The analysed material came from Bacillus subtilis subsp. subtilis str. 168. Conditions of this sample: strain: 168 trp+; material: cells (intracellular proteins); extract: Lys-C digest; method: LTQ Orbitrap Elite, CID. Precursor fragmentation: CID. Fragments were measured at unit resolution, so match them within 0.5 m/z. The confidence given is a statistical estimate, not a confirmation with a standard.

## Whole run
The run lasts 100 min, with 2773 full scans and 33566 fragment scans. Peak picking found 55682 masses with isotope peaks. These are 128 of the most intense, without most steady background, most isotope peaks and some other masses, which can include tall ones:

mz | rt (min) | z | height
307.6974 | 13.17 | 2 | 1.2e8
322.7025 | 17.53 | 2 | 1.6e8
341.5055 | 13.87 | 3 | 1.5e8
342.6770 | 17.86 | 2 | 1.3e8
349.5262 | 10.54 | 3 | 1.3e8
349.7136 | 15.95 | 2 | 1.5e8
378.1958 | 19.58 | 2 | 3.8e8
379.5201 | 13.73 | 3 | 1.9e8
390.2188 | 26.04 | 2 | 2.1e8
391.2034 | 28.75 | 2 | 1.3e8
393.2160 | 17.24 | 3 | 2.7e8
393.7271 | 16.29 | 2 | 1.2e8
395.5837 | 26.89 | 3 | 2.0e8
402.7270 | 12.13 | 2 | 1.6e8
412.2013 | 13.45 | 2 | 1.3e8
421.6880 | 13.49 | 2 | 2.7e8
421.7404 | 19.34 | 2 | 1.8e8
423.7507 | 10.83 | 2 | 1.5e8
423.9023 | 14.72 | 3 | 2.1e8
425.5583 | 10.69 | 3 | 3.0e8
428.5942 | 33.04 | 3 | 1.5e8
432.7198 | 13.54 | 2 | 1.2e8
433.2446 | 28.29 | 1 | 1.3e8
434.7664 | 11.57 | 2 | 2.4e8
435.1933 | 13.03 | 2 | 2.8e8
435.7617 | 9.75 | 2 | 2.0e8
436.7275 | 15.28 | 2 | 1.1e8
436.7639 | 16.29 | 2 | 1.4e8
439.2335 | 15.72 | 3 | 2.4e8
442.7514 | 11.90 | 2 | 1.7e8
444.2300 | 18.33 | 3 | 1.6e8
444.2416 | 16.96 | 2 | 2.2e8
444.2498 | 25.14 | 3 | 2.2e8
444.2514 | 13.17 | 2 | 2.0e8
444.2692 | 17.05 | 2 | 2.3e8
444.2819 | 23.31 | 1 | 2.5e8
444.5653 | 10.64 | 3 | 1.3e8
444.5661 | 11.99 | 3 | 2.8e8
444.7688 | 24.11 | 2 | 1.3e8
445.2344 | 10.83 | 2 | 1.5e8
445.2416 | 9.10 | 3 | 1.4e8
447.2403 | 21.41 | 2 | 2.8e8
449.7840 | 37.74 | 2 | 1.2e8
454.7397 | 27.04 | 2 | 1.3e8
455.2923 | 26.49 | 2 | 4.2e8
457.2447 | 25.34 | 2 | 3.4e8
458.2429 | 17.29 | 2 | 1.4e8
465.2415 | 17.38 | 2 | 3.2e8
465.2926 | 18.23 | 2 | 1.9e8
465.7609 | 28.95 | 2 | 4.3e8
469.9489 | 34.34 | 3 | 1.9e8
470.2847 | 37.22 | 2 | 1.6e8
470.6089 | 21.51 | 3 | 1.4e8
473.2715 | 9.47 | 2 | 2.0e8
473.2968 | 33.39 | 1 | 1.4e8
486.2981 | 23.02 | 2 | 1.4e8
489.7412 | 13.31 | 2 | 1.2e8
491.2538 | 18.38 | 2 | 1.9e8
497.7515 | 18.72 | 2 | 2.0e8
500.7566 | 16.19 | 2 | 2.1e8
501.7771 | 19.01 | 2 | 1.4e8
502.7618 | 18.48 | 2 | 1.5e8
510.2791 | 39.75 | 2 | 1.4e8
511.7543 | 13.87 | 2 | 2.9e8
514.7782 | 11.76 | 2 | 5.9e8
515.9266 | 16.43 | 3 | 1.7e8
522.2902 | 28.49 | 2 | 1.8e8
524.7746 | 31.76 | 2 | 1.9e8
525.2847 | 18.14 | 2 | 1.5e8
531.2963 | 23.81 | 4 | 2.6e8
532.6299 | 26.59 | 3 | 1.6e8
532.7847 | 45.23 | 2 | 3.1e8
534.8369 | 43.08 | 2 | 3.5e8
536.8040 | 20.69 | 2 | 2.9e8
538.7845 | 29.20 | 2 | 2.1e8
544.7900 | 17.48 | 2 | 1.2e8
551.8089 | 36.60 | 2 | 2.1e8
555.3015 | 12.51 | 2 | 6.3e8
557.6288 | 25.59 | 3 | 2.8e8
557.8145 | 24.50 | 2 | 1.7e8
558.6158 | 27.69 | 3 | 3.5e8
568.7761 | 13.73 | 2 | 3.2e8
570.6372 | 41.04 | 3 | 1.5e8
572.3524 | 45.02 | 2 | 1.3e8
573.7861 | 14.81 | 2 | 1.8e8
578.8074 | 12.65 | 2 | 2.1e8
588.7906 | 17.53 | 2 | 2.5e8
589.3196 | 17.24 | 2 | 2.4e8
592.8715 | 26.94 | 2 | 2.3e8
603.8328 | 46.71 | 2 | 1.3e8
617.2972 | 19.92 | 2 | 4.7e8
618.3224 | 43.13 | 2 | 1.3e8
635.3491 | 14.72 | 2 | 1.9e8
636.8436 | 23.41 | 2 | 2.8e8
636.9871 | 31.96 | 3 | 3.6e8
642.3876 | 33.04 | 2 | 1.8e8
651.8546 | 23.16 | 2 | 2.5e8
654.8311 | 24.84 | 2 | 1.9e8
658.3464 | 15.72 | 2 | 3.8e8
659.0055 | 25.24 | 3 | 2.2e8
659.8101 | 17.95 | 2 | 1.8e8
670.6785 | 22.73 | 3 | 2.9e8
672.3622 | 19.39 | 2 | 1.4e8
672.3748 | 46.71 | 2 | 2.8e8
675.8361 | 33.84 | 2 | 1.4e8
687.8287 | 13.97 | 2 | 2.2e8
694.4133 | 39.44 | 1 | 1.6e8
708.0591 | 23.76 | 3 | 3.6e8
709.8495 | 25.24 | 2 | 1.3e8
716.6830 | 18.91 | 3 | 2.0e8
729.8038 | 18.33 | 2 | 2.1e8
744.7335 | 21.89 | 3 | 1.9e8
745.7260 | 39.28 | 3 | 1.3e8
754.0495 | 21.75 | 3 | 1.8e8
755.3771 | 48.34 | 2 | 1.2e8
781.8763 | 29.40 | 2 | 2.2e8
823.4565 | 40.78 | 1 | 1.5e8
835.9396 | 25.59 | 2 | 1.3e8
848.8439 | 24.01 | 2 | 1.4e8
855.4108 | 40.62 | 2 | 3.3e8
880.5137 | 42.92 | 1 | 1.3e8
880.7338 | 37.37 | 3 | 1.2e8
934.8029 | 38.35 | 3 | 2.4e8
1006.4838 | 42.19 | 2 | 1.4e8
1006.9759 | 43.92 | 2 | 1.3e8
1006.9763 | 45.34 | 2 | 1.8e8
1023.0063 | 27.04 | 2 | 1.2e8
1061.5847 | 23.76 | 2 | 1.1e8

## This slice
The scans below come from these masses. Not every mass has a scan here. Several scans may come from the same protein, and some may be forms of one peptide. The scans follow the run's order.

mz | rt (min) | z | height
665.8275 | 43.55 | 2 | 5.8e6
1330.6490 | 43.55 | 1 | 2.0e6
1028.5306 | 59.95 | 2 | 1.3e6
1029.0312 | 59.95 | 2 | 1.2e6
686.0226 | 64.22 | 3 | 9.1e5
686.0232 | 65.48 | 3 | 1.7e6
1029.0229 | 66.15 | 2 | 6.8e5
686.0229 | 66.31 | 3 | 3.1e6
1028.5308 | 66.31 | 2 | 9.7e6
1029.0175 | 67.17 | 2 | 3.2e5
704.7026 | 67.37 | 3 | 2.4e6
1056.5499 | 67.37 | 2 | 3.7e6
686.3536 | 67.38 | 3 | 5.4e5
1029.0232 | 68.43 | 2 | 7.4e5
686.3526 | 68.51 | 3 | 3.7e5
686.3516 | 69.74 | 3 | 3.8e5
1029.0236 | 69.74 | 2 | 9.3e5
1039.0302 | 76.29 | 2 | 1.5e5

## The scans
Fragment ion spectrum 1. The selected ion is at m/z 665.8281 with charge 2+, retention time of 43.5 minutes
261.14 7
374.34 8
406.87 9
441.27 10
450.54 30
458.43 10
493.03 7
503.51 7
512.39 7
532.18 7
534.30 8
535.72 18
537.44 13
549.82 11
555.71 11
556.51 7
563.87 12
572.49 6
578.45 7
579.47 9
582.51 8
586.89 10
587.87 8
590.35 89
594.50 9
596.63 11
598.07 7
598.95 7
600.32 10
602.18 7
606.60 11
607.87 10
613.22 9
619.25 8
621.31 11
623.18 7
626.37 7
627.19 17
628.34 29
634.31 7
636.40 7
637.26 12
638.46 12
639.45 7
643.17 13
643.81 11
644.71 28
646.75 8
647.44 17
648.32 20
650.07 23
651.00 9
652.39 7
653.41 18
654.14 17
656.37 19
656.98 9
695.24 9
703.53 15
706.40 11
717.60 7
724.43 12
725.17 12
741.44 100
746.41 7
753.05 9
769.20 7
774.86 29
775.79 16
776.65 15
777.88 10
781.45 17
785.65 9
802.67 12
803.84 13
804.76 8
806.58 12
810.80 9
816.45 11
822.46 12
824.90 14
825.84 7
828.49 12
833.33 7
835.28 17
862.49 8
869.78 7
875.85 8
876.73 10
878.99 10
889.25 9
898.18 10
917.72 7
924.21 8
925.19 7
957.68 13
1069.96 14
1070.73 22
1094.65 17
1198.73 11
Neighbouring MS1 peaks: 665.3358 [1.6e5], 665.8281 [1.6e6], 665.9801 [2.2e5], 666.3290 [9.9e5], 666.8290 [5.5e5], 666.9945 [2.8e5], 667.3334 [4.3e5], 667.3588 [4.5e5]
Best candidate: EGAEQIISEIQN
Certainty: 0.99
Protein: Transition state regulatory protein AbrB (abrB, P08874)
Fragment ions: 261.14 (y2+), 374.34 (y3+), 503.51 (y4+), 572.49 (y5-H2O+), 590.35 (y5+), 628.34 (b6+), 656.98 (parent-H2O++), 703.53 (y6+), 724.43 (b7-NH3+), 741.44 (b7+), 816.45 (y7+), 828.49 (b8+), 957.68 (b9+), 1070.73 (b10+), 1198.73 (b11+)

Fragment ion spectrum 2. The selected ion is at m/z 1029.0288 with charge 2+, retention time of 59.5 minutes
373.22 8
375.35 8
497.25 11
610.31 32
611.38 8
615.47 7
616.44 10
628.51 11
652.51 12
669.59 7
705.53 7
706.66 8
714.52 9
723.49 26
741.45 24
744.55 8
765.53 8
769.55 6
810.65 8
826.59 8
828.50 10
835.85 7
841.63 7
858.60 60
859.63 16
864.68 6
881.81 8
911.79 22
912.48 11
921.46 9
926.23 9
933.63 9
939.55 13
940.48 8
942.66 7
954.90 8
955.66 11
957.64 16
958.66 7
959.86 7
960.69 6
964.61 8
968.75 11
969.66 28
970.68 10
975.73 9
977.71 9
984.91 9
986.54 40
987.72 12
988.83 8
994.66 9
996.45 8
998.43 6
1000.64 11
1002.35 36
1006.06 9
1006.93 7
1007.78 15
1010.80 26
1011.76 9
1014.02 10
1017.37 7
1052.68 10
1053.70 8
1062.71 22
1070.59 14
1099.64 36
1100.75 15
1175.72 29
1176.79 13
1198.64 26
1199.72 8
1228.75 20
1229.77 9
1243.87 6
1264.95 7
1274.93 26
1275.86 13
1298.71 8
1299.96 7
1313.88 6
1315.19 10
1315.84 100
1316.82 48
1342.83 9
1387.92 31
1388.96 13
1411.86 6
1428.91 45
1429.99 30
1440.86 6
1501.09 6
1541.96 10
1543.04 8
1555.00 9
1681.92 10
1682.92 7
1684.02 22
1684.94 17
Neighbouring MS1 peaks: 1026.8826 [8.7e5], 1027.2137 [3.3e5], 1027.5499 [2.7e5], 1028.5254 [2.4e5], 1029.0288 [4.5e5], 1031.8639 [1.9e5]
Best candidate: EGAEQIISEIQNQLQ(deam)NLK at M+1
Certainty: 0.90
Protein: Transition state regulatory protein AbrB (abrB, P08874)
Fragment ions: 497.25 (b5-H2O+), 610.31 (b6-H2O+), 616.44 (y5+), 628.51 (b6+), 723.49 (b7-H2O+), 741.45 (b7+), 744.55 (y6+), 810.65 (b8-H2O+), 828.50 (b8+), 841.63 (y7-NH3+), 858.60 (y7+), 859.63 (y7+ isotope), 939.55 (b9-H2O+), 957.64 (b9+), 958.66 (b9+ isotope), 968.75 (y8-H2O+), 969.66 (y8-NH3+), 970.68 (y8-NH3+ isotope), 986.54 (y8+), 987.72 (y8+ isotope), 1052.68 (b10-H2O+), 1070.59 (b10+), 1099.64 (y9+), 1100.75 (y9+ isotope), 1198.64 (b11+), 1199.72 (b11+ isotope), 1228.75 (y10+), 1229.77 (y10+ isotope), 1298.71 (y11-NH3+), 1315.84 (y11+), 1316.82 (y11+ isotope), 1411.86 (y12-NH3+), 1428.91 (y12+), 1429.99 (y12+ isotope), 1440.86 (b13+), 1541.96 (y13+), 1543.04 (y13+ isotope)

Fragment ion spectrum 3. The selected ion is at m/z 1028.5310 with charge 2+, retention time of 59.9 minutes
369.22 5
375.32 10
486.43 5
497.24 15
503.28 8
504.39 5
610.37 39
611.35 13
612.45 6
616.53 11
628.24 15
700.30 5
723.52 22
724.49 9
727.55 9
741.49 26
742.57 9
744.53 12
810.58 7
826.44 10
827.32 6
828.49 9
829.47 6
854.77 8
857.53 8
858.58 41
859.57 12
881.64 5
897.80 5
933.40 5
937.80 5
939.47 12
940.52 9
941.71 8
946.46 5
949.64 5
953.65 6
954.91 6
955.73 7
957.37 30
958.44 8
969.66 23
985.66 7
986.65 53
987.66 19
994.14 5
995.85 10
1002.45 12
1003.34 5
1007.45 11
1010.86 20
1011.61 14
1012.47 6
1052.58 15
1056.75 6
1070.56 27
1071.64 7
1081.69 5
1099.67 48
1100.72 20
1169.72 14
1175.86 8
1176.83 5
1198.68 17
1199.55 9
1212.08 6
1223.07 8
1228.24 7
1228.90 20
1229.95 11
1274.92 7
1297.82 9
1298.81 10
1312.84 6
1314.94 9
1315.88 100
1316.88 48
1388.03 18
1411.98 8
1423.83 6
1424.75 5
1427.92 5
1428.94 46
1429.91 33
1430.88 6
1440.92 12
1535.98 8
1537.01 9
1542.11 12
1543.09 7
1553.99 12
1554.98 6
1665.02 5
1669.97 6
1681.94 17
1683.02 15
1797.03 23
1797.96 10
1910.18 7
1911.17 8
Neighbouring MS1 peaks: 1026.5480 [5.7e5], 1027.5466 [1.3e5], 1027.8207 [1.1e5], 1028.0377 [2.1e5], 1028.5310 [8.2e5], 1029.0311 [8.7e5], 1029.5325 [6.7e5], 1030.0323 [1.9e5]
Relative to scan 1, the neutral mass is about 725.41 Da heavier. Shared peaks include that scan's b6+, b7+, b8+, b9+, b10+ and b11+. Moved by the same mass: that scan's y2+ to 986.65 (y8+ here), y3+ to 1099.67 (y9+ here), y4+ to 1228.90 (y10+ here), y5+ to 1315.88 (y11+ here), y6+ to 1428.94 (y12+ here).
Best candidate: EGAEQIISEIQNQLQN(deam)LK
Certainty: 0.80
Other candidates: EGAEQIISEIQNQLQ(deam)NLK (prob. 0.15)
The fragments leave the site open.
Protein: Transition state regulatory protein AbrB (abrB, P08874)
Fragment ions for the leading candidate: 369.22 (b4-H2O+), 375.32 (y3+), 486.43 (y4-NH3+), 497.24 (b5-H2O+), 503.28 (y4+), 610.37 (b6-H2O+), 616.53 (y5+), 628.24 (b6+), 723.52 (b7-H2O+), 727.55 (y6-NH3+), 741.49 (b7+), 742.57 (b7+ isotope), 744.53 (y6+), 810.58 (b8-H2O+), 828.49 (b8+), 858.58 (y7+), 859.57 (y7+ isotope), 939.47 (b9-H2O+), 957.37 (b9+), 958.44 (b9+ isotope), 969.66 (y8-NH3+), 986.65 (y8+), 987.66 (y8+ isotope), 1052.58 (b10-H2O+), 1070.56 (b10+), 1071.64 (b10+ isotope), 1081.69 (y9-H2O+), 1099.67 (y9+), 1100.72 (y9+ isotope), 1198.68 (b11+), 1199.55 (b11+ isotope), 1228.90 (y10+), 1229.95 (y10+ isotope), 1297.82 (y11-H2O+), 1298.81 (y11-NH3+), 1312.84 (b12+), 1315.88 (y11+), 1316.88 (y11+ isotope), 1423.83 (b13-NH3+), 1424.75 (b13-NH3+ isotope), 1428.94 (y12+), 1429.91 (y12+ isotope), 1440.92 (b13+), 1535.98 (b14-H2O+), 1542.11 (y13+), 1543.09 (y13+ isotope), 1553.99 (b14+), 1554.98 (b14+ isotope), 1665.02 (b15-NH3+), 1669.97 (y14+), 1681.94 (b15+), 1683.02 (b15+ isotope), 1797.03 (b16+), 1797.96 (b16+ isotope)

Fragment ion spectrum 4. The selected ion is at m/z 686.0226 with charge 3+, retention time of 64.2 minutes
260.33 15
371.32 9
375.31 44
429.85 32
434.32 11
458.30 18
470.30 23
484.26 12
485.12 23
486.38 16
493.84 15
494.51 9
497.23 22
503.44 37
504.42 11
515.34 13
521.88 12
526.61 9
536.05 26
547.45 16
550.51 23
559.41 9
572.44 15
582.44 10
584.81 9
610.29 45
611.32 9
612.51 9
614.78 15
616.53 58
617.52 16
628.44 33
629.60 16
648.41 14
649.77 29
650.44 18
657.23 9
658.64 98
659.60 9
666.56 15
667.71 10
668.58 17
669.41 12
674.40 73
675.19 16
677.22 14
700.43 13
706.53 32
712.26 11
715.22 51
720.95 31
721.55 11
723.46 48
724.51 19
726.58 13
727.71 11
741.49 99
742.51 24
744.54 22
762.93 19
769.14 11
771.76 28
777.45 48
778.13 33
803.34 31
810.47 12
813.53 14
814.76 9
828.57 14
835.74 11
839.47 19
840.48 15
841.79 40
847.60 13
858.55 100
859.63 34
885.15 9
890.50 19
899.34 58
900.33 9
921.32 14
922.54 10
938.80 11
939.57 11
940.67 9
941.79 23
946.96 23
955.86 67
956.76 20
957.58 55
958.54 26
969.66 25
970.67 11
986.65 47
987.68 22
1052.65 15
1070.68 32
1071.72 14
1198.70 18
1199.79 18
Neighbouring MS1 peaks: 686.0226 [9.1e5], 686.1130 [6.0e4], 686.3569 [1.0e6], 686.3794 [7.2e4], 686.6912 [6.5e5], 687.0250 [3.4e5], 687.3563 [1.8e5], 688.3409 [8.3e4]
Compared with scan 1, the neutral mass is about 725.40 Da heavier. Recurring here: that scan's b6+, b7+, b8+, b9+, b10+ and b11+. Shifted by that mass: scan 1's y2+ to 986.65 (y8+ here).
Best candidate: EGAEQIISEIQNQLQN(deam)LK
Certainty: 0.80
Other candidates: EGAEQIISEIQNQLQ(deam)NLK (prob. 0.20)
The fragments leave the site open.
Protein: Transition state regulatory protein AbrB (abrB, P08874)
Fragment ions for the leading candidate: 260.33 (y2+), 375.31 (y3+), 429.85 (y7++), 486.38 (y4-NH3+), 503.44 (y4+), 504.42 (y4+ isotope), 515.34 (b5+), 536.05 (b10++), 550.51 (y9++), 616.53 (y5+), 617.52 (y5+ isotope), 628.44 (b6+), 629.60 (b6+ isotope), 657.23 (b12++), 658.64 (y11++), 715.22 (y12++), 720.95 (b13++), 723.46 (b7-H2O+), 741.49 (b7+), 742.51 (b7+ isotope), 744.54 (y6+), 771.76 (y13++), 777.45 (b14++), 810.47 (b8-H2O+), 828.57 (b8+), 835.74 (y14++), 841.79 (b15++), 858.55 (y7+), 859.63 (y7+ isotope), 899.34 (b16++), 939.57 (b9-H2O+), 955.86 (b17++), 957.58 (b9+), 958.54 (b9+ isotope), 969.66 (y8-NH3+), 970.67 (y8-NH3+ isotope), 986.65 (y8+), 987.68 (y8+ isotope), 1052.65 (b10-H2O+), 1070.68 (b10+), 1071.72 (b10+ isotope), 1198.70 (b11+)

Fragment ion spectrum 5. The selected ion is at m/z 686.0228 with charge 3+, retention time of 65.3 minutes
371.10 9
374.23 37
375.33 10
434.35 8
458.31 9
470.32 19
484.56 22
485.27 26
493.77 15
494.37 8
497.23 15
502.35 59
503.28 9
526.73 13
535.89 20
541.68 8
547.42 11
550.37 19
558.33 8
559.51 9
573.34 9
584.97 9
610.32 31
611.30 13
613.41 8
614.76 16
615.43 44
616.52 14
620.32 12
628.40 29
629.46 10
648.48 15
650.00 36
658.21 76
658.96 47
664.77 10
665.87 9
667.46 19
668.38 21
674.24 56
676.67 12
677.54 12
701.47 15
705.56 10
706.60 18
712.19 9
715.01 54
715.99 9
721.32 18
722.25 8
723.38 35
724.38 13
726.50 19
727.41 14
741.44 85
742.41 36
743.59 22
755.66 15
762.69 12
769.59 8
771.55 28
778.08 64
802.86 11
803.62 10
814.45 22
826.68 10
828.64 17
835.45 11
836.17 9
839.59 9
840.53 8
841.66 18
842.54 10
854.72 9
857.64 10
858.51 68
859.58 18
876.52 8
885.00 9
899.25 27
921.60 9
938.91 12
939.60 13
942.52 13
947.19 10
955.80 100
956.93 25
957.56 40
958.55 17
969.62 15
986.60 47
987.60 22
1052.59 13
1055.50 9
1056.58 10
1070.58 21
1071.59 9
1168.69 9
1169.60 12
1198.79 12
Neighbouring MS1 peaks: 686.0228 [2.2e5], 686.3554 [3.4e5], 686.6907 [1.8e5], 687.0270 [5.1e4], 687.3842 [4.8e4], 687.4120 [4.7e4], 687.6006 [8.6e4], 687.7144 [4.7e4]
Relative to scan 1, this peptide measures about 725.40 Da heavier. Recurring here: scan 1's b6+, b7+, b9+ and b10+. Moved by the same mass: that scan's y2+ to 986.60 (y8+ here).
Best candidate: EGAEQIISEIQN(deam)QLQNLK
Certainty: 0.55
Other candidates: EGAEQIISEIQNQ(deam)LQNLK (prob. 0.40)
The fragments leave the site open.
Protein: Transition state regulatory protein AbrB (abrB, P08874)
Fragment ions for the leading candidate: 374.23 (y3+), 375.33 (y3+ isotope), 497.23 (b5-H2O+), 502.35 (y4+), 503.28 (y4+ isotope), 535.89 (b10++), 550.37 (y9++), 610.32 (b6-H2O+), 615.43 (y5+), 616.52 (y5+ isotope), 628.40 (b6+), 629.46 (b6+ isotope), 658.21 (y11++), 715.01 (y12++), 723.38 (b7-H2O+), 726.50 (y6-NH3+), 741.44 (b7+), 742.41 (b7+ isotope), 771.55 (y13++), 778.08 (b14++), 835.45 (y14++), 858.51 (y7+), 859.58 (y7+ isotope), 955.80 (b17++), 957.56 (b9+), 958.55 (b9+ isotope), 986.60 (y8+), 987.60 (y8+ isotope), 1070.58 (b10+), 1071.59 (b10+ isotope)

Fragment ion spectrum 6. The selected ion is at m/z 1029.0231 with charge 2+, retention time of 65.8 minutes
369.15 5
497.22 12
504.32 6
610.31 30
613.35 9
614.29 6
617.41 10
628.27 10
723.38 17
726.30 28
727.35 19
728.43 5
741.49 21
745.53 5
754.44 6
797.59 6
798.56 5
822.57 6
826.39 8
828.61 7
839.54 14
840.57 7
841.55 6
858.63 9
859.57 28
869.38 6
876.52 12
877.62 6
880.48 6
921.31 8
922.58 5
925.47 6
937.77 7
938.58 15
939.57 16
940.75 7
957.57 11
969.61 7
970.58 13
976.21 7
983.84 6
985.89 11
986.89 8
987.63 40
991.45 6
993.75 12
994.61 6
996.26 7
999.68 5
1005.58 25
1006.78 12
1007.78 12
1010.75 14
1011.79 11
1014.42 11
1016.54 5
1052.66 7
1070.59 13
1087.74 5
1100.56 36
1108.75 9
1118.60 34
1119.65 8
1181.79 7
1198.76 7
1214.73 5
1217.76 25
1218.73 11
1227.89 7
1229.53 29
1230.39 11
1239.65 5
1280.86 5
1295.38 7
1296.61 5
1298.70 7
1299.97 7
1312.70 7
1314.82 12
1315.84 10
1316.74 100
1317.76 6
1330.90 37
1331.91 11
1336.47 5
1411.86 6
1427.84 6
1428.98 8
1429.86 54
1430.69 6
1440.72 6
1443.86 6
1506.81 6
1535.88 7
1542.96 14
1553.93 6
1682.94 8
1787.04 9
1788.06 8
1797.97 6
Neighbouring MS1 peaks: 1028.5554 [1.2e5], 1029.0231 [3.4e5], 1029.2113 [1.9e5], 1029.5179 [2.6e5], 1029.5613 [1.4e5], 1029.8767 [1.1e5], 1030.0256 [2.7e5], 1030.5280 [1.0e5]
Compared with scan 1, this peptide measures about 726.39 Da heavier. Recurring here: that scan's b6+, b7+, b8+, b9+, b10+ and b11+. Shifted by that mass: scan 1's y2+ to 987.63 (y8+ here), y3+ to 1100.56 (y9+ here), y5+ to 1316.74 (y11+ here), y6+ to 1429.86 (y12+ here), y7+ to 1542.96 (y13+ here).
Best candidate: EGAEQIISEIQNQLQ(deam)N(deam)LK
Certainty: 0.98
Protein: Transition state regulatory protein AbrB (abrB, P08874)
Fragment ions: 369.15 (b4-H2O+), 497.22 (b5-H2O+), 504.32 (y4+), 610.31 (b6-H2O+), 617.41 (y5+), 628.27 (b6+), 723.38 (b7-H2O+), 741.49 (b7+), 745.53 (y6+), 828.61 (b8+), 859.57 (y7+), 939.57 (b9-H2O+), 940.75 (b9-H2O+ isotope), 957.57 (b9+), 969.61 (y8-H2O+), 970.58 (y8-NH3+), 987.63 (y8+), 1052.66 (b10-H2O+), 1070.59 (b10+), 1100.56 (y9+), 1181.79 (b11-NH3+), 1198.76 (b11+), 1298.70 (y11-H2O+), 1312.70 (b12+), 1316.74 (y11+), 1317.76 (y11+ isotope), 1411.86 (y12-H2O+), 1429.86 (y12+), 1430.69 (y12+ isotope), 1440.72 (b13+), 1535.88 (b14-H2O+), 1542.96 (y13+), 1553.93 (b14+), 1682.94 (b15+), 1797.97 (b16+)

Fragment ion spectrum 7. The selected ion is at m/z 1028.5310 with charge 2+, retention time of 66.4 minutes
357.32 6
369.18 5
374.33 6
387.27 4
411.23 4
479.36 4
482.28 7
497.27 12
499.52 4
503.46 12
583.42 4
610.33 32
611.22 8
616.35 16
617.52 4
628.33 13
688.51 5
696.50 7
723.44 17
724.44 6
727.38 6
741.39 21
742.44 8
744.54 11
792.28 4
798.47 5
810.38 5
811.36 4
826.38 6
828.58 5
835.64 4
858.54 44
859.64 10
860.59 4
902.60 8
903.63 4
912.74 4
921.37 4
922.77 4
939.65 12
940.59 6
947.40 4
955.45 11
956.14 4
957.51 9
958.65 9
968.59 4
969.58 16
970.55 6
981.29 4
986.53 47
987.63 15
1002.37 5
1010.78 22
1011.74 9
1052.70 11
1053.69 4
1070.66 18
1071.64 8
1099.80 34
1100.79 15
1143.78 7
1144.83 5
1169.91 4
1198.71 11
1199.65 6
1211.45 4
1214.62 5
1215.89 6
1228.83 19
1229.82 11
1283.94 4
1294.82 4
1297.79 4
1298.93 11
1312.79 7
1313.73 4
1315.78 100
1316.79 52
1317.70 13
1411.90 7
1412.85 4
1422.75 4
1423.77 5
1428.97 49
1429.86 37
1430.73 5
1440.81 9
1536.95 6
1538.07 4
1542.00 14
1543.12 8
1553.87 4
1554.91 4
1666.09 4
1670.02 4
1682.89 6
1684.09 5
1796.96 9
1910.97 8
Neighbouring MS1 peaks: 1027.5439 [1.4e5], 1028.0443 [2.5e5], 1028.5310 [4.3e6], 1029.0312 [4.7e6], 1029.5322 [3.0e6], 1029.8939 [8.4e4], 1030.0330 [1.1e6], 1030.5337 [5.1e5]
Compared with scan 6, this peptide measures about 0.98 Da lighter. Shared peaks include scan 6's b8+, b9+, b10+, b11+, b12+, b13+, b14+ and b15+.
Best candidate: EGAEQIISEIQNQLQ(deam)NLK
Certainty: 0.95
Protein: Transition state regulatory protein AbrB (abrB, P08874)
Fragment ions: 357.32 (y3-NH3+), 369.18 (b4-H2O+), 374.33 (y3+), 387.27 (b4+), 497.27 (b5-H2O+), 503.46 (y4+), 610.33 (b6-H2O+), 611.22 (b6-H2O+ isotope), 616.35 (y5+), 617.52 (y5+ isotope), 628.33 (b6+), 723.44 (b7-H2O+), 741.39 (b7+), 742.44 (b7+ isotope), 744.54 (y6+), 810.38 (b8-H2O+), 828.58 (b8+), 835.64 (y14++), 858.54 (y7+), 859.64 (y7+ isotope), 939.65 (b9-H2O+), 957.51 (b9+), 968.59 (y8-H2O+), 969.58 (y8-NH3+), 970.55 (y8-NH3+ isotope), 986.53 (y8+), 987.63 (y8+ isotope), 1052.70 (b10-H2O+), 1070.66 (b10+), 1071.64 (b10+ isotope), 1099.80 (y9+), 1100.79 (y9+ isotope), 1198.71 (b11+), 1199.65 (b11+ isotope), 1228.83 (y10+), 1229.82 (y10+ isotope), 1294.82 (b12-H2O+), 1297.79 (y11-H2O+), 1312.79 (b12+), 1313.73 (b12+ isotope), 1315.78 (y11+), 1316.79 (y11+ isotope), 1411.90 (y12-NH3+), 1422.75 (b13-H2O+), 1423.77 (b13-NH3+), 1428.97 (y12+), 1429.86 (y12+ isotope), 1440.81 (b13+), 1536.95 (b14-NH3+), 1538.07 (b14-NH3+ isotope), 1542.00 (y13+), 1543.12 (y13+ isotope), 1553.87 (b14+), 1554.91 (b14+ isotope), 1670.02 (y14+), 1682.89 (b15+), 1684.09 (b15+ isotope), 1796.96 (b16+)

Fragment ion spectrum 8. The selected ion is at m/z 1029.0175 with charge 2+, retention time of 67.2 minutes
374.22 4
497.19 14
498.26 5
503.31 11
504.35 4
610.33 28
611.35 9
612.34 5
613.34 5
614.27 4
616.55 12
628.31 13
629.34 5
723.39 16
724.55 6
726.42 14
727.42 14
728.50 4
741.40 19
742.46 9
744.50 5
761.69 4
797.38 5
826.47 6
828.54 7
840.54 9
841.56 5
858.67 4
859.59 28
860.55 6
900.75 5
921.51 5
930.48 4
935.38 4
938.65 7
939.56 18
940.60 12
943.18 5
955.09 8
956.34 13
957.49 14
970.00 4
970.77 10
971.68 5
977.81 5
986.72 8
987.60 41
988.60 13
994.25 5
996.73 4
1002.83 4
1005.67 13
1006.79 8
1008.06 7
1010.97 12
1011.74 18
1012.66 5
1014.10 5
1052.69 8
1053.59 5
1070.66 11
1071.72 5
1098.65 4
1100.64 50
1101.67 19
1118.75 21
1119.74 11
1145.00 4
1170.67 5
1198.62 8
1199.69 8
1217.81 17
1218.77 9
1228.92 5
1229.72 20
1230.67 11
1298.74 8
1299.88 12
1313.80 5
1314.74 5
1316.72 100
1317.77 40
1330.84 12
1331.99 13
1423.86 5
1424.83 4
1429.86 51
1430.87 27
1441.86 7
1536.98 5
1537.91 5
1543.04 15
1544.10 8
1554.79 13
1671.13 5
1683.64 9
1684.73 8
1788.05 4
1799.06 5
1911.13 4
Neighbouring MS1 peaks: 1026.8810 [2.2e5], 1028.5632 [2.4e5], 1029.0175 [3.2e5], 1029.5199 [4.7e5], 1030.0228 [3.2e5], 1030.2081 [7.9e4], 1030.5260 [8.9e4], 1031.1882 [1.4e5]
The same precursor as scan 6. A modification may sit on another residue here, which would move the fragments between the two sites. Shared peaks include that scan's b10+, b11+, y7+, y8+, y9+, y11+, y12+ and y13+.
Best candidate: EGAEQIISEIQN(deam)QLQ(deam)NLK
Certainty: 0.55
Other candidates: EGAEQIISEIQ(deam)NQLQ(deam)NLK (prob. 0.30)
The fragments leave the site open.
Protein: Transition state regulatory protein AbrB (abrB, P08874)
Fragment ions for the leading candidate: 374.22 (y3+), 497.19 (b5-H2O+), 503.31 (y4+), 504.35 (y4+ isotope), 610.33 (b6-H2O+), 616.55 (y5+), 628.31 (b6+), 629.34 (b6+ isotope), 723.39 (b7-H2O+), 726.42 (y6-H2O+), 741.40 (b7+), 742.46 (b7+ isotope), 744.50 (y6+), 828.54 (b8+), 859.59 (y7+), 860.55 (y7+ isotope), 900.75 (y15++), 939.56 (b9-H2O+), 940.60 (b9-H2O+ isotope), 957.49 (b9+), 987.60 (y8+), 988.60 (y8+ isotope), 1070.66 (b10+), 1071.72 (b10+ isotope), 1100.64 (y9+), 1101.67 (y9+ isotope), 1170.67 (a11+), 1198.62 (b11+), 1199.69 (b11+ isotope), 1229.72 (y10+), 1230.67 (y10+ isotope), 1298.74 (y11-H2O+), 1313.80 (b12+), 1314.74 (b12+ isotope), 1316.72 (y11+), 1317.77 (y11+ isotope), 1423.86 (b13-H2O+), 1429.86 (y12+), 1430.87 (y12+ isotope), 1441.86 (b13+), 1537.91 (b14-NH3+), 1543.04 (y13+), 1544.10 (y13+ isotope), 1554.79 (b14+)

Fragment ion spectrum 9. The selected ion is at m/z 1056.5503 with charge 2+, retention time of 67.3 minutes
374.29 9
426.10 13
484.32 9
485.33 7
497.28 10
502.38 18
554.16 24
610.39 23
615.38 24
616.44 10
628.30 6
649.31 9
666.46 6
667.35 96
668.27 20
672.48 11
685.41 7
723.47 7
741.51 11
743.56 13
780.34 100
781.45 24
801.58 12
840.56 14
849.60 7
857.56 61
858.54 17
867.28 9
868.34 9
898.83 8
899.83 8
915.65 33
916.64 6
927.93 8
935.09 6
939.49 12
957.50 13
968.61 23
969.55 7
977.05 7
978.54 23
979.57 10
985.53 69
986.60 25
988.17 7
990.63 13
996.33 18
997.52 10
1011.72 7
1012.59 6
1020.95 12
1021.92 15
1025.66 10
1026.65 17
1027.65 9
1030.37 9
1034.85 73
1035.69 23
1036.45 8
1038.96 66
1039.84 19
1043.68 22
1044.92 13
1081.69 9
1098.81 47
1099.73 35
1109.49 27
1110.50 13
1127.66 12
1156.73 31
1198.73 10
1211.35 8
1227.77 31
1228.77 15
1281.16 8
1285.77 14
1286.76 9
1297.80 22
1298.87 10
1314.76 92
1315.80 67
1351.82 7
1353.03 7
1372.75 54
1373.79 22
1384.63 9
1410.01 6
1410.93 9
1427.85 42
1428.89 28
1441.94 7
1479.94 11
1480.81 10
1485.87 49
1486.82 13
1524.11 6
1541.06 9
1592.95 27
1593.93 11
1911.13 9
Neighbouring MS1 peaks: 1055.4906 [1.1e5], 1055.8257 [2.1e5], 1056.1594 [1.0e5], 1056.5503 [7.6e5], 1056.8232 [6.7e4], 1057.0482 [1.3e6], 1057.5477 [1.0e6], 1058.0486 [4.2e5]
Best candidate: E(cam)GAEQIISEIQNQLQNLK
Certainty: 0.45
Other candidates: EGAE(cam)QIISEIQNQLQNLK (prob. 0.25)
The fragments leave the site open.
Protein: Transition state regulatory protein AbrB (abrB, P08874), if the peptide is right
Fragment ions for the leading candidate: 374.29 (y3+), 484.32 (y4-H2O+), 502.38 (y4+), 615.38 (y5+), 616.44 (y5+ isotope), 667.35 (b6-H2O+), 685.41 (b6+), 743.56 (y6+), 840.56 (y7-NH3+), 857.56 (y7+), 858.54 (y7+ isotope), 899.83 (y15++), 935.09 (y16++), 968.61 (y8-NH3+), 969.55 (y8-NH3+ isotope), 985.53 (y8+), 986.60 (y8+ isotope), 1081.69 (y9-NH3+), 1098.81 (y9+), 1099.73 (y9+ isotope), 1127.66 (b10+), 1227.77 (y10+), 1228.77 (y10+ isotope), 1314.76 (y11+), 1315.80 (y11+ isotope), 1351.82 (b12-H2O+), 1427.85 (y12+), 1428.89 (y12+ isotope), 1541.06 (y13+)

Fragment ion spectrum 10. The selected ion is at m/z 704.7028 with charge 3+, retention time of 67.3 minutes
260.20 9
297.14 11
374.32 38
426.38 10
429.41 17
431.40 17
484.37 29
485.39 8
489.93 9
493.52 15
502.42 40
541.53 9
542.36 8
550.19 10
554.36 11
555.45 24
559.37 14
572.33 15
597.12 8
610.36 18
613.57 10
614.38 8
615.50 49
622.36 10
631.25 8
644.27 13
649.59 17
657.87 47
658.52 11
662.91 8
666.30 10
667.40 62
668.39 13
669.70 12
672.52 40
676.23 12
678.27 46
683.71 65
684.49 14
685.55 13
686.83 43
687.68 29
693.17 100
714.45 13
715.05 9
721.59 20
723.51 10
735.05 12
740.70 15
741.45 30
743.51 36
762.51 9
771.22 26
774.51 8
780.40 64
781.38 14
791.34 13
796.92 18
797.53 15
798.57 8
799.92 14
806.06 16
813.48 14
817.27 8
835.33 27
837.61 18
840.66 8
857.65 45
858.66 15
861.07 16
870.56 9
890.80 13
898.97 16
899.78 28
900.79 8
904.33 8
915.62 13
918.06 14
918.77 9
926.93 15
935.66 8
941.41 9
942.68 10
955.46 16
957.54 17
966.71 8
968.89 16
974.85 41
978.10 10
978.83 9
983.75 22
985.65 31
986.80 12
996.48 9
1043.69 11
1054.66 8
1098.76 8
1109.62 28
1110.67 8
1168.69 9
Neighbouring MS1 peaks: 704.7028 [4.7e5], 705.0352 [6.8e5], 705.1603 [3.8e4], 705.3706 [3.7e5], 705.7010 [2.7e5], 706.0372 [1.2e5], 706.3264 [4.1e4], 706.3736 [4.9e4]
Best candidate: E(cam)GAEQIISEIQNQLQNLK
Certainty: 0.40
Other candidates: (cam)-EGAEQIISEIQNQLQNLK (prob. 0.10); EGAE(cam)QIISEIQNQLQNLK (prob. 0.10)
The fragments leave the site open.
Protein: Transition state regulatory protein AbrB (abrB, P08874), if the peptide is right
Fragment ions for the leading candidate: 260.20 (y2+), 374.32 (y3+), 484.37 (y4-H2O+), 493.52 (y8++), 502.42 (y4+), 550.19 (y9++), 554.36 (b5-H2O+), 572.33 (b5+), 615.50 (y5+), 657.87 (y11++), 667.40 (b6-H2O+), 714.45 (y12++), 743.51 (y6+), 771.22 (y13++), 806.06 (b14++), 835.33 (y14++), 857.65 (y7+), 858.66 (y7+ isotope), 899.78 (y15++), 974.85 (b17-H2O++), 983.75 (b17++), 985.65 (y8+), 986.80 (y8+ isotope), 1098.76 (y9+), 1109.62 (b10-H2O+)

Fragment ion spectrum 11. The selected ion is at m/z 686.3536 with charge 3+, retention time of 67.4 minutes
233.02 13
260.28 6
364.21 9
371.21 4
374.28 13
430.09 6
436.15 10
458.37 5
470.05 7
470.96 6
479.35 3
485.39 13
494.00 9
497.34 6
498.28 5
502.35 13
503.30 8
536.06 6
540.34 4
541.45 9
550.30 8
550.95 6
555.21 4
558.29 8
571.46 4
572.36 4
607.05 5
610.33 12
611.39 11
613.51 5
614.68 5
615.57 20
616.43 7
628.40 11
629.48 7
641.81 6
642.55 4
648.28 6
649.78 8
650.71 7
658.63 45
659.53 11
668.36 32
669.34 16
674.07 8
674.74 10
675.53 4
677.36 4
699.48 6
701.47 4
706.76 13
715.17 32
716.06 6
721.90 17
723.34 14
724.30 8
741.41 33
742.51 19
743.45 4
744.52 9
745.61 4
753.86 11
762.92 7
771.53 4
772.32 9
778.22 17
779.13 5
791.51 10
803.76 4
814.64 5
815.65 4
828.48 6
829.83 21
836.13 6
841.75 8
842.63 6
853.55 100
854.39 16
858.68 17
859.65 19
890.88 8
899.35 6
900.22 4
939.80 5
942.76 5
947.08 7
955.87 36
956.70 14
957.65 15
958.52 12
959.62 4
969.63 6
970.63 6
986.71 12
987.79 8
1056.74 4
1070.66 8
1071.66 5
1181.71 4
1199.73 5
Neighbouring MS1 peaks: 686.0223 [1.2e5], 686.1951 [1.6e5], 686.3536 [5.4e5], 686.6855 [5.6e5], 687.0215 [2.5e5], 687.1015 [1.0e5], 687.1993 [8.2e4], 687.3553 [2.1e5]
Best candidate: EGAEQIISEIQ(deam)NQ(deam)LQNLK
Certainty: 0.35
Other candidates: EGAEQIISEIQ(deam)N(deam)QLQNLK (prob. 0.30); EGAEQIISEIQN(deam)Q(deam)LQNLK (prob. 0.25)
The fragments leave the site open.
Protein: Transition state regulatory protein AbrB (abrB, P08874)
Fragment ions for the leading candidate: 260.28 (y2+), 374.28 (y3+), 485.39 (y4-NH3+), 497.34 (b5-H2O+), 502.35 (y4+), 550.95 (y9++), 610.33 (b6-H2O+), 615.57 (y5+ or y10++), 628.40 (b6+), 658.63 (y11++), 715.17 (y12++), 721.90 (b13++), 741.41 (b7+), 742.51 (b7+ isotope), 744.52 (y6+), 745.61 (y6+ isotope), 772.32 (y13++), 828.48 (b8+), 836.13 (y14++), 858.68 (y7+), 955.87 (b17++ or y17-H2O++), 957.65 (b9+), 969.63 (y8-H2O+), 1070.66 (b10+), 1071.66 (b10+ isotope), 1199.73 (b11+)

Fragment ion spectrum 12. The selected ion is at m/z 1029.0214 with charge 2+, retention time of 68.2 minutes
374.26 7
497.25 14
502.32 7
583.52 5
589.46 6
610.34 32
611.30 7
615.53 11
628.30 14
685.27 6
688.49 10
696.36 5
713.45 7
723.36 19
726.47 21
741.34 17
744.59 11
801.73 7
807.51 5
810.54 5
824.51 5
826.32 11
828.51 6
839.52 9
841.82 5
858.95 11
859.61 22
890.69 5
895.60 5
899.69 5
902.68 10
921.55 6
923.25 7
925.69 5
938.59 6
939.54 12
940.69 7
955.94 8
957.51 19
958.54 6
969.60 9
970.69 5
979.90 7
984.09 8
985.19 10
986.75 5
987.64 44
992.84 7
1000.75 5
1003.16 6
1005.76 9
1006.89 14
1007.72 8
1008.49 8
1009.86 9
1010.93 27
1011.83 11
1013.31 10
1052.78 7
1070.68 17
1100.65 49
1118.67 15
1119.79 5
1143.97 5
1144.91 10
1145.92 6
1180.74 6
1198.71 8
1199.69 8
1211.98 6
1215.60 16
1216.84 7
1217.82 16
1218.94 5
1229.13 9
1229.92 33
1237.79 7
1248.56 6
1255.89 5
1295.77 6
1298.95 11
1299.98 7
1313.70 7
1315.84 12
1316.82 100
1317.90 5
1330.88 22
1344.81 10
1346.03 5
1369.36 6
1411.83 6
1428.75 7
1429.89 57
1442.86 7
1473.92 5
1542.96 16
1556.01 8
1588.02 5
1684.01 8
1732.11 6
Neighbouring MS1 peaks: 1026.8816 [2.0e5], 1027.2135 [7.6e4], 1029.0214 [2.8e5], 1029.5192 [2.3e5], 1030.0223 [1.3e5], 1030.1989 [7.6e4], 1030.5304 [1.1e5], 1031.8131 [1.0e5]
The same precursor as scan 6, but 2 min later. A modification may sit on another residue here, which would move the fragments between the two sites. Recurring here: scan 6's b10+, b11+, y7+, y8+, y9+, y11+, y12+ and y13+.
Best candidate: EGAEQIISEIQN(deam)Q(deam)LQNLK
Certainty: 0.95
Protein: Transition state regulatory protein AbrB (abrB, P08874)
Fragment ions: 374.26 (y3+), 497.25 (b5-H2O+), 502.32 (y4+), 610.34 (b6-H2O+), 615.53 (y5+), 628.30 (b6+), 713.45 (a7+), 723.36 (b7-H2O+), 726.47 (y6-H2O+), 744.59 (y6+), 810.54 (b8-H2O+), 828.51 (b8+), 859.61 (y7+), 939.54 (b9-H2O+), 957.51 (b9+), 958.54 (b9+ isotope), 969.60 (y8-H2O+), 987.64 (y8+), 1052.78 (b10-H2O+), 1070.68 (b10+), 1100.65 (y9+), 1180.74 (b11-H2O+), 1198.71 (b11+), 1229.92 (y10+), 1295.77 (b12-H2O+), 1313.70 (b12+), 1316.82 (y11+), 1317.90 (y11+ isotope), 1411.83 (y12-H2O+), 1429.89 (y12+), 1442.86 (b13+), 1542.96 (y13+), 1556.01 (b14+), 1684.01 (b15+)

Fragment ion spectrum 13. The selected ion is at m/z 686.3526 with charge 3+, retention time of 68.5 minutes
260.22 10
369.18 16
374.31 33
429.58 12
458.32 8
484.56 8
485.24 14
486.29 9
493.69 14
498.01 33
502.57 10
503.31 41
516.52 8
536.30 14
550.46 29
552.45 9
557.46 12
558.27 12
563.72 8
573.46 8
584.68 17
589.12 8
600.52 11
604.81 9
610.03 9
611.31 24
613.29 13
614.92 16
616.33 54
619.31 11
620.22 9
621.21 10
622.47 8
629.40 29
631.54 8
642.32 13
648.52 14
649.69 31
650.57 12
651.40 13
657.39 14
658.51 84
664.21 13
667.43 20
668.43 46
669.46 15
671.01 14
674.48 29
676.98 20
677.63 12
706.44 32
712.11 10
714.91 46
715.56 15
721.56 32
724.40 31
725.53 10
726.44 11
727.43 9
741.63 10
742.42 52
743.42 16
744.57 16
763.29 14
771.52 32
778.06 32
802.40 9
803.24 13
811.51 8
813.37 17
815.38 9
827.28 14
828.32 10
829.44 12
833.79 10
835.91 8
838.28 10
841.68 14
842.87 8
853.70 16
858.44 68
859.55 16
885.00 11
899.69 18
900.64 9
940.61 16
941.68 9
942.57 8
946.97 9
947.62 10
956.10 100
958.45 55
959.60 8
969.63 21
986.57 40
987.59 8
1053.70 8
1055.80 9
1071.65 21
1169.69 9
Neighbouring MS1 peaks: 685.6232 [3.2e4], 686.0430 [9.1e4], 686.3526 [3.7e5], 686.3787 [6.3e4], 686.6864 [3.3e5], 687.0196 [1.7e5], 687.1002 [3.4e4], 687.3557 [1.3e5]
Relative to scan 7, this peptide measures about 0.99 Da heavier. The peaks in common include that scan's y3+, y4+, y5+, y7+, y8+ and y14++.
Best candidate: EGAEQ(deam)IISEIQNQLQ(deam)NLK
Certainty: 0.85
Other candidates: EGAEQ(deam)IISEIQNQLQN(deam)LK (prob. 0.15)
The fragments leave the site open.
Protein: Transition state regulatory protein AbrB (abrB, P08874)
Fragment ions for the leading candidate: 260.22 (y2+), 369.18 (b4-H2O+), 374.31 (y3+), 503.31 (y4+), 536.30 (b10++), 550.46 (y9++), 600.52 (b11++), 611.31 (b6-H2O+), 614.92 (y10++), 616.33 (y5+), 629.40 (b6+), 657.39 (b12++), 658.51 (y11++), 714.91 (y12++), 721.56 (b13++), 724.40 (b7-H2O+), 725.53 (b7-H2O+ isotope), 726.44 (y6-H2O+), 742.42 (b7+), 743.42 (b7+ isotope), 771.52 (y13++), 778.06 (b14++), 829.44 (b8+), 835.91 (y14++), 858.44 (y7+), 859.55 (y7+ isotope), 899.69 (b16++), 956.10 (b17++), 958.45 (b9+), 959.60 (b9+ isotope), 986.57 (y8+), 987.59 (y8+ isotope), 1071.65 (b10+)

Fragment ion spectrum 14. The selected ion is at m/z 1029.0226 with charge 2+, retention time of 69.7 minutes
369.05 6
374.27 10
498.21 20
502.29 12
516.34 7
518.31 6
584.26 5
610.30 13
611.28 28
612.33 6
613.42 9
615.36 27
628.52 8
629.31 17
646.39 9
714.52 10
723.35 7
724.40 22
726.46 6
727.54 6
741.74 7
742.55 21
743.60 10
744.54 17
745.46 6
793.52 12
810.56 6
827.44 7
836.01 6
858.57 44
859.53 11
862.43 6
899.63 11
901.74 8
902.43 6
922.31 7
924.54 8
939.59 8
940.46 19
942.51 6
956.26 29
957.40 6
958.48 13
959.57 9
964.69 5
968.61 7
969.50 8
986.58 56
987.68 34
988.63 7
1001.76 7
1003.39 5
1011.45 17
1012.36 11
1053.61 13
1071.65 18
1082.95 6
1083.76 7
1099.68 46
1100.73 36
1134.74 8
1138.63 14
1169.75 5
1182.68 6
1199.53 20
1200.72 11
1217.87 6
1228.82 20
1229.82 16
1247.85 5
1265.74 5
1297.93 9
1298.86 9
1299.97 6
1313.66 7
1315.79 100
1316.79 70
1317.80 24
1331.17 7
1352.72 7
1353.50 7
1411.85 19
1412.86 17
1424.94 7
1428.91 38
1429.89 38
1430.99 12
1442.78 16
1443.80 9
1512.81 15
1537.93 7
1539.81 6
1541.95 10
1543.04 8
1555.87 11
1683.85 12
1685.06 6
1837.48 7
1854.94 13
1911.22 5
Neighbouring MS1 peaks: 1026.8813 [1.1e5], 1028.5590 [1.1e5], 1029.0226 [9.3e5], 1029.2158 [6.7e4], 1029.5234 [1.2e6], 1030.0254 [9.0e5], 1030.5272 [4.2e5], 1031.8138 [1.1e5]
The same precursor as scan 12. A modification may sit on another residue here, which would move the fragments between the two sites. The peaks in common include scan 12's b12+, b13+, b14+, b15+, y3+, y4+ and y6+.
Best candidate: EGAEQ(deam)IISEIQNQ(deam)LQNLK
Certainty: 0.90
Protein: Transition state regulatory protein AbrB (abrB, P08874)
Fragment ions: 374.27 (y3+), 498.21 (b5-H2O+), 502.29 (y4+), 516.34 (b5+), 611.28 (b6-H2O+), 629.31 (b6+), 714.52 (a7+), 724.40 (b7-H2O+), 726.46 (y6-H2O+), 727.54 (y6-NH3+), 742.55 (b7+), 743.60 (b7+ isotope), 744.54 (y6+), 745.46 (y6+ isotope), 836.01 (y14++), 858.57 (y7+), 859.53 (y7+ isotope), 940.46 (b9-H2O+), 958.48 (b9+), 959.57 (b9+ isotope), 964.69 (y17++), 968.61 (y8-H2O+), 969.50 (y8-NH3+), 986.58 (y8+), 987.68 (y8+ isotope), 1053.61 (b10-H2O+), 1071.65 (b10+), 1099.68 (y9+), 1100.73 (y9+ isotope), 1182.68 (b11-NH3+), 1199.53 (b11+), 1200.72 (b11+ isotope), 1228.82 (y10+), 1229.82 (y10+ isotope), 1313.66 (b12+), 1315.79 (y11+), 1316.79 (y11+ isotope), 1411.85 (y12-NH3+), 1412.86 (y12-NH3+ isotope), 1428.91 (y12+), 1429.89 (y12+ isotope), 1442.78 (b13+), 1443.80 (b13+ isotope), 1537.93 (b14-H2O+), 1541.95 (y13+), 1543.04 (y13+ isotope), 1555.87 (b14+), 1683.85 (b15+)

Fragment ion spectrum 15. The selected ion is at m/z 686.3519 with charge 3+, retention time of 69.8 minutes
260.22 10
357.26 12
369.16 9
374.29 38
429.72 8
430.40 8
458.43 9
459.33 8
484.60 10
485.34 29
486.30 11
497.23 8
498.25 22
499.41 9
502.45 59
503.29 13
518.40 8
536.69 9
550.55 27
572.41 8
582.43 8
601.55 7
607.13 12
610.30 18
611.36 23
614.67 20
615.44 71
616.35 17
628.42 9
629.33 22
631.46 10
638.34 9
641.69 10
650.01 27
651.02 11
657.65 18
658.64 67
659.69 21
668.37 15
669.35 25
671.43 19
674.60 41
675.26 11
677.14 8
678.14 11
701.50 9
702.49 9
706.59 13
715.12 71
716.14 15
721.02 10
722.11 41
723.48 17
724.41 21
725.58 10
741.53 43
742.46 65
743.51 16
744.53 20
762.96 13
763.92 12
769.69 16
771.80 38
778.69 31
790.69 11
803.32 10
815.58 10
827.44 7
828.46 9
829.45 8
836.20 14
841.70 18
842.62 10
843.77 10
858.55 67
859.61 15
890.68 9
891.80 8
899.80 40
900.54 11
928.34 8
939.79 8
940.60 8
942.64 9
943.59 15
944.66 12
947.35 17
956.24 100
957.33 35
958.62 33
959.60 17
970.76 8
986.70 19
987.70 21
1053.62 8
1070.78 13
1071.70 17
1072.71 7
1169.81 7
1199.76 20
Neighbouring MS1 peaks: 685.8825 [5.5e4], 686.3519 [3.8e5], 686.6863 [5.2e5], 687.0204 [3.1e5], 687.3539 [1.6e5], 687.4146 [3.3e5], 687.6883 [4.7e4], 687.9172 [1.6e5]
Best candidate: EGAEQIISEIQ(deam)N(deam)QLQNLK
Certainty: 0.45
Other candidates: EGAEQIISEIQ(deam)NQ(deam)LQNLK (prob. 0.25); EGAEQIISEIQ(deam)NQLQ(deam)NLK (prob. 0.10); EGAEQ(deam)IISEIQN(deam)QLQNLK (prob. 0.05)
The fragments leave the site open.
Protein: Transition state regulatory protein AbrB (abrB, P08874)
Fragment ions for the leading candidate: 260.22 (y2+), 369.16 (b4-H2O+), 374.29 (y3+), 429.72 (y7++), 497.23 (b5-H2O+), 498.25 (b5-NH3+), 499.41 (b5-NH3+ isotope), 502.45 (y4+), 503.29 (y4+ isotope), 610.30 (b6-H2O+), 611.36 (b6-NH3+), 615.44 (y5+), 616.35 (y5+ isotope), 628.42 (b6+), 722.11 (b13++), 723.48 (b7-H2O+), 724.41 (b7-NH3+), 725.58 (b7-NH3+ isotope), 741.53 (b7+), 771.80 (y13++), 778.69 (b14++), 828.46 (b8+), 836.20 (y14++), 858.55 (y7+), 859.61 (y7+ isotope), 899.80 (b16++), 900.54 (y15++), 956.24 (b17++), 987.70 (y8+), 1053.62 (b10-NH3+), 1199.76 (b11+)

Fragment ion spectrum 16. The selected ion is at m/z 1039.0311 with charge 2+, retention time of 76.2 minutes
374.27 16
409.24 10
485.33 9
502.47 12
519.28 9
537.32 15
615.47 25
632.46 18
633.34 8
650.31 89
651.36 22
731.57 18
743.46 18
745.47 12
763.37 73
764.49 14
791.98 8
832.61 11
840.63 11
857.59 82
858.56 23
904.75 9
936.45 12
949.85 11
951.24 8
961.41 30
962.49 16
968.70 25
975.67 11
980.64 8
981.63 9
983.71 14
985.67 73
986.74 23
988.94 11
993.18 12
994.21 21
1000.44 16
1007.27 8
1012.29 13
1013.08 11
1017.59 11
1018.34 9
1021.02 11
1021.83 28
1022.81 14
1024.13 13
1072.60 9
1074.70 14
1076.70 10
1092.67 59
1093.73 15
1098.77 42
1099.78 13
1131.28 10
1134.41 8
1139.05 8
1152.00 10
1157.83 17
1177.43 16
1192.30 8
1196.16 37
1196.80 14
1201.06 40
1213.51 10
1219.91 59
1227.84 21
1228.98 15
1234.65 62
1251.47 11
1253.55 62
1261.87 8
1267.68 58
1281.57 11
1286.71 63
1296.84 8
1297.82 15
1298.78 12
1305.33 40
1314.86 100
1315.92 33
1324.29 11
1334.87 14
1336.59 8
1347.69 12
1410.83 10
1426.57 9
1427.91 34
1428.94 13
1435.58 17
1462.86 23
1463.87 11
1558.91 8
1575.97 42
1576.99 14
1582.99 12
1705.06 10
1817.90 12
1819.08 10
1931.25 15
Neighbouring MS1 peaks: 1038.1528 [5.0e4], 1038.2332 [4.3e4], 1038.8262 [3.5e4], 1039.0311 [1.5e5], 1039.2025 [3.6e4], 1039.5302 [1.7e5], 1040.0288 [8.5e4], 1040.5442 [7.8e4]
Against scan 14, the neutral mass is about 20.02 Da heavier. Recurring here: that scan's y3+ and y4+. Moved by the same mass: that scan's b13+ to 1462.86, b14+ to 1575.97.
Best candidate: EGAEQIISEIQNQLQNLK, carrying a sodium ion in place of a proton (+21.982 Da) at an undetermined site
Certainty: 0.90
Protein: Transition state regulatory protein AbrB (abrB, P08874)
Fragment ions: 374.27 (y3+), 409.24 (b4+), 485.33 (y4-NH3+), 502.47 (y4+), 519.28 (b5-H2O+), 537.32 (b5+), 615.47 (y5+), 632.46 (b6-H2O+), 650.31 (b6+), 651.36 (b6+ isotope), 743.46 (y6+), 745.47 (b7-H2O+), 763.37 (b7+), 764.49 (b7+ isotope), 857.59 (y7+), 858.56 (y7+ isotope), 985.67 (y8+), 986.74 (y8+ isotope), 1074.70 (b10-H2O+), 1092.67 (b10+), 1093.73 (b10+ isotope), 1098.77 (y9+), 1099.78 (y9+ isotope), 1227.84 (y10+), 1228.98 (y10+ isotope), 1296.84 (y11-H2O+), 1297.82 (y11-NH3+), 1298.78 (y11-NH3+ isotope), 1314.86 (y11+), 1315.92 (y11+ isotope), 1334.87 (b12+), 1410.83 (y12-NH3+), 1427.91 (y12+), 1428.94 (y12+ isotope), 1462.86 (b13+), 1463.87 (b13+ isotope), 1558.91 (b14-NH3+), 1575.97 (b14+), 1576.99 (b14+ isotope), 1817.90 (b16+), 1819.08 (b16+ isotope)

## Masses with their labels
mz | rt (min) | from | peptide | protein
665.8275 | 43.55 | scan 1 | EGAEQIISEIQN | abrB
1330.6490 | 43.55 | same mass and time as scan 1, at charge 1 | EGAEQIISEIQN | abrB
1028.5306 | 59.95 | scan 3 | EGAEQIISEIQNQLQN(deam)LK (site uncertain) | abrB
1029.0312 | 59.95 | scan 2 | EGAEQIISEIQNQLQ(deam)NLK at M+1 | abrB
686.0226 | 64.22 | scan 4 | EGAEQIISEIQNQLQN(deam)LK (site uncertain) | abrB
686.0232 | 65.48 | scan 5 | EGAEQIISEIQN(deam)QLQNLK (site uncertain) | abrB
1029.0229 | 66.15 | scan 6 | EGAEQIISEIQNQLQ(deam)N(deam)LK | abrB
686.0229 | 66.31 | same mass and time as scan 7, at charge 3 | EGAEQIISEIQNQLQ(deam)NLK | abrB
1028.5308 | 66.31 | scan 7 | EGAEQIISEIQNQLQ(deam)NLK | abrB
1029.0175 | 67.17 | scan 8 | EGAEQIISEIQN(deam)QLQ(deam)NLK (site uncertain) | abrB
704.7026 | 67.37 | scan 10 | E(cam)GAEQIISEIQNQLQNLK (only a guess) | abrB, if the peptide is right
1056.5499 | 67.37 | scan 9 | E(cam)GAEQIISEIQNQLQNLK (only a guess) | abrB, if the peptide is right
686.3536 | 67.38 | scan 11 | EGAEQIISEIQ(deam)NQ(deam)LQNLK (site uncertain) | abrB
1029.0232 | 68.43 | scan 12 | EGAEQIISEIQN(deam)Q(deam)LQNLK | abrB
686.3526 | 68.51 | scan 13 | EGAEQ(deam)IISEIQNQLQ(deam)NLK (site uncertain) | abrB
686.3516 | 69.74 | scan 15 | EGAEQIISEIQ(deam)N(deam)QLQNLK (site uncertain) | abrB
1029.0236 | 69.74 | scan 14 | EGAEQ(deam)IISEIQNQ(deam)LQNLK | abrB
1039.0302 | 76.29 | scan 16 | EGAEQIISEIQNQLQNLK, carrying a sodium ion in place of a proton (+21.982 Da) at an undetermined site | abrB

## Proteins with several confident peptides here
- Scans 1, 2, 3, 4, 5, 6, 7, 8, 11, 12, 13, 14, 15 and 16: 2 peptides of Transition state regulatory protein AbrB (abrB, P08874). These scans cover residues 79-96 of its 96 residues. Scans 9 and 10 may belong here too.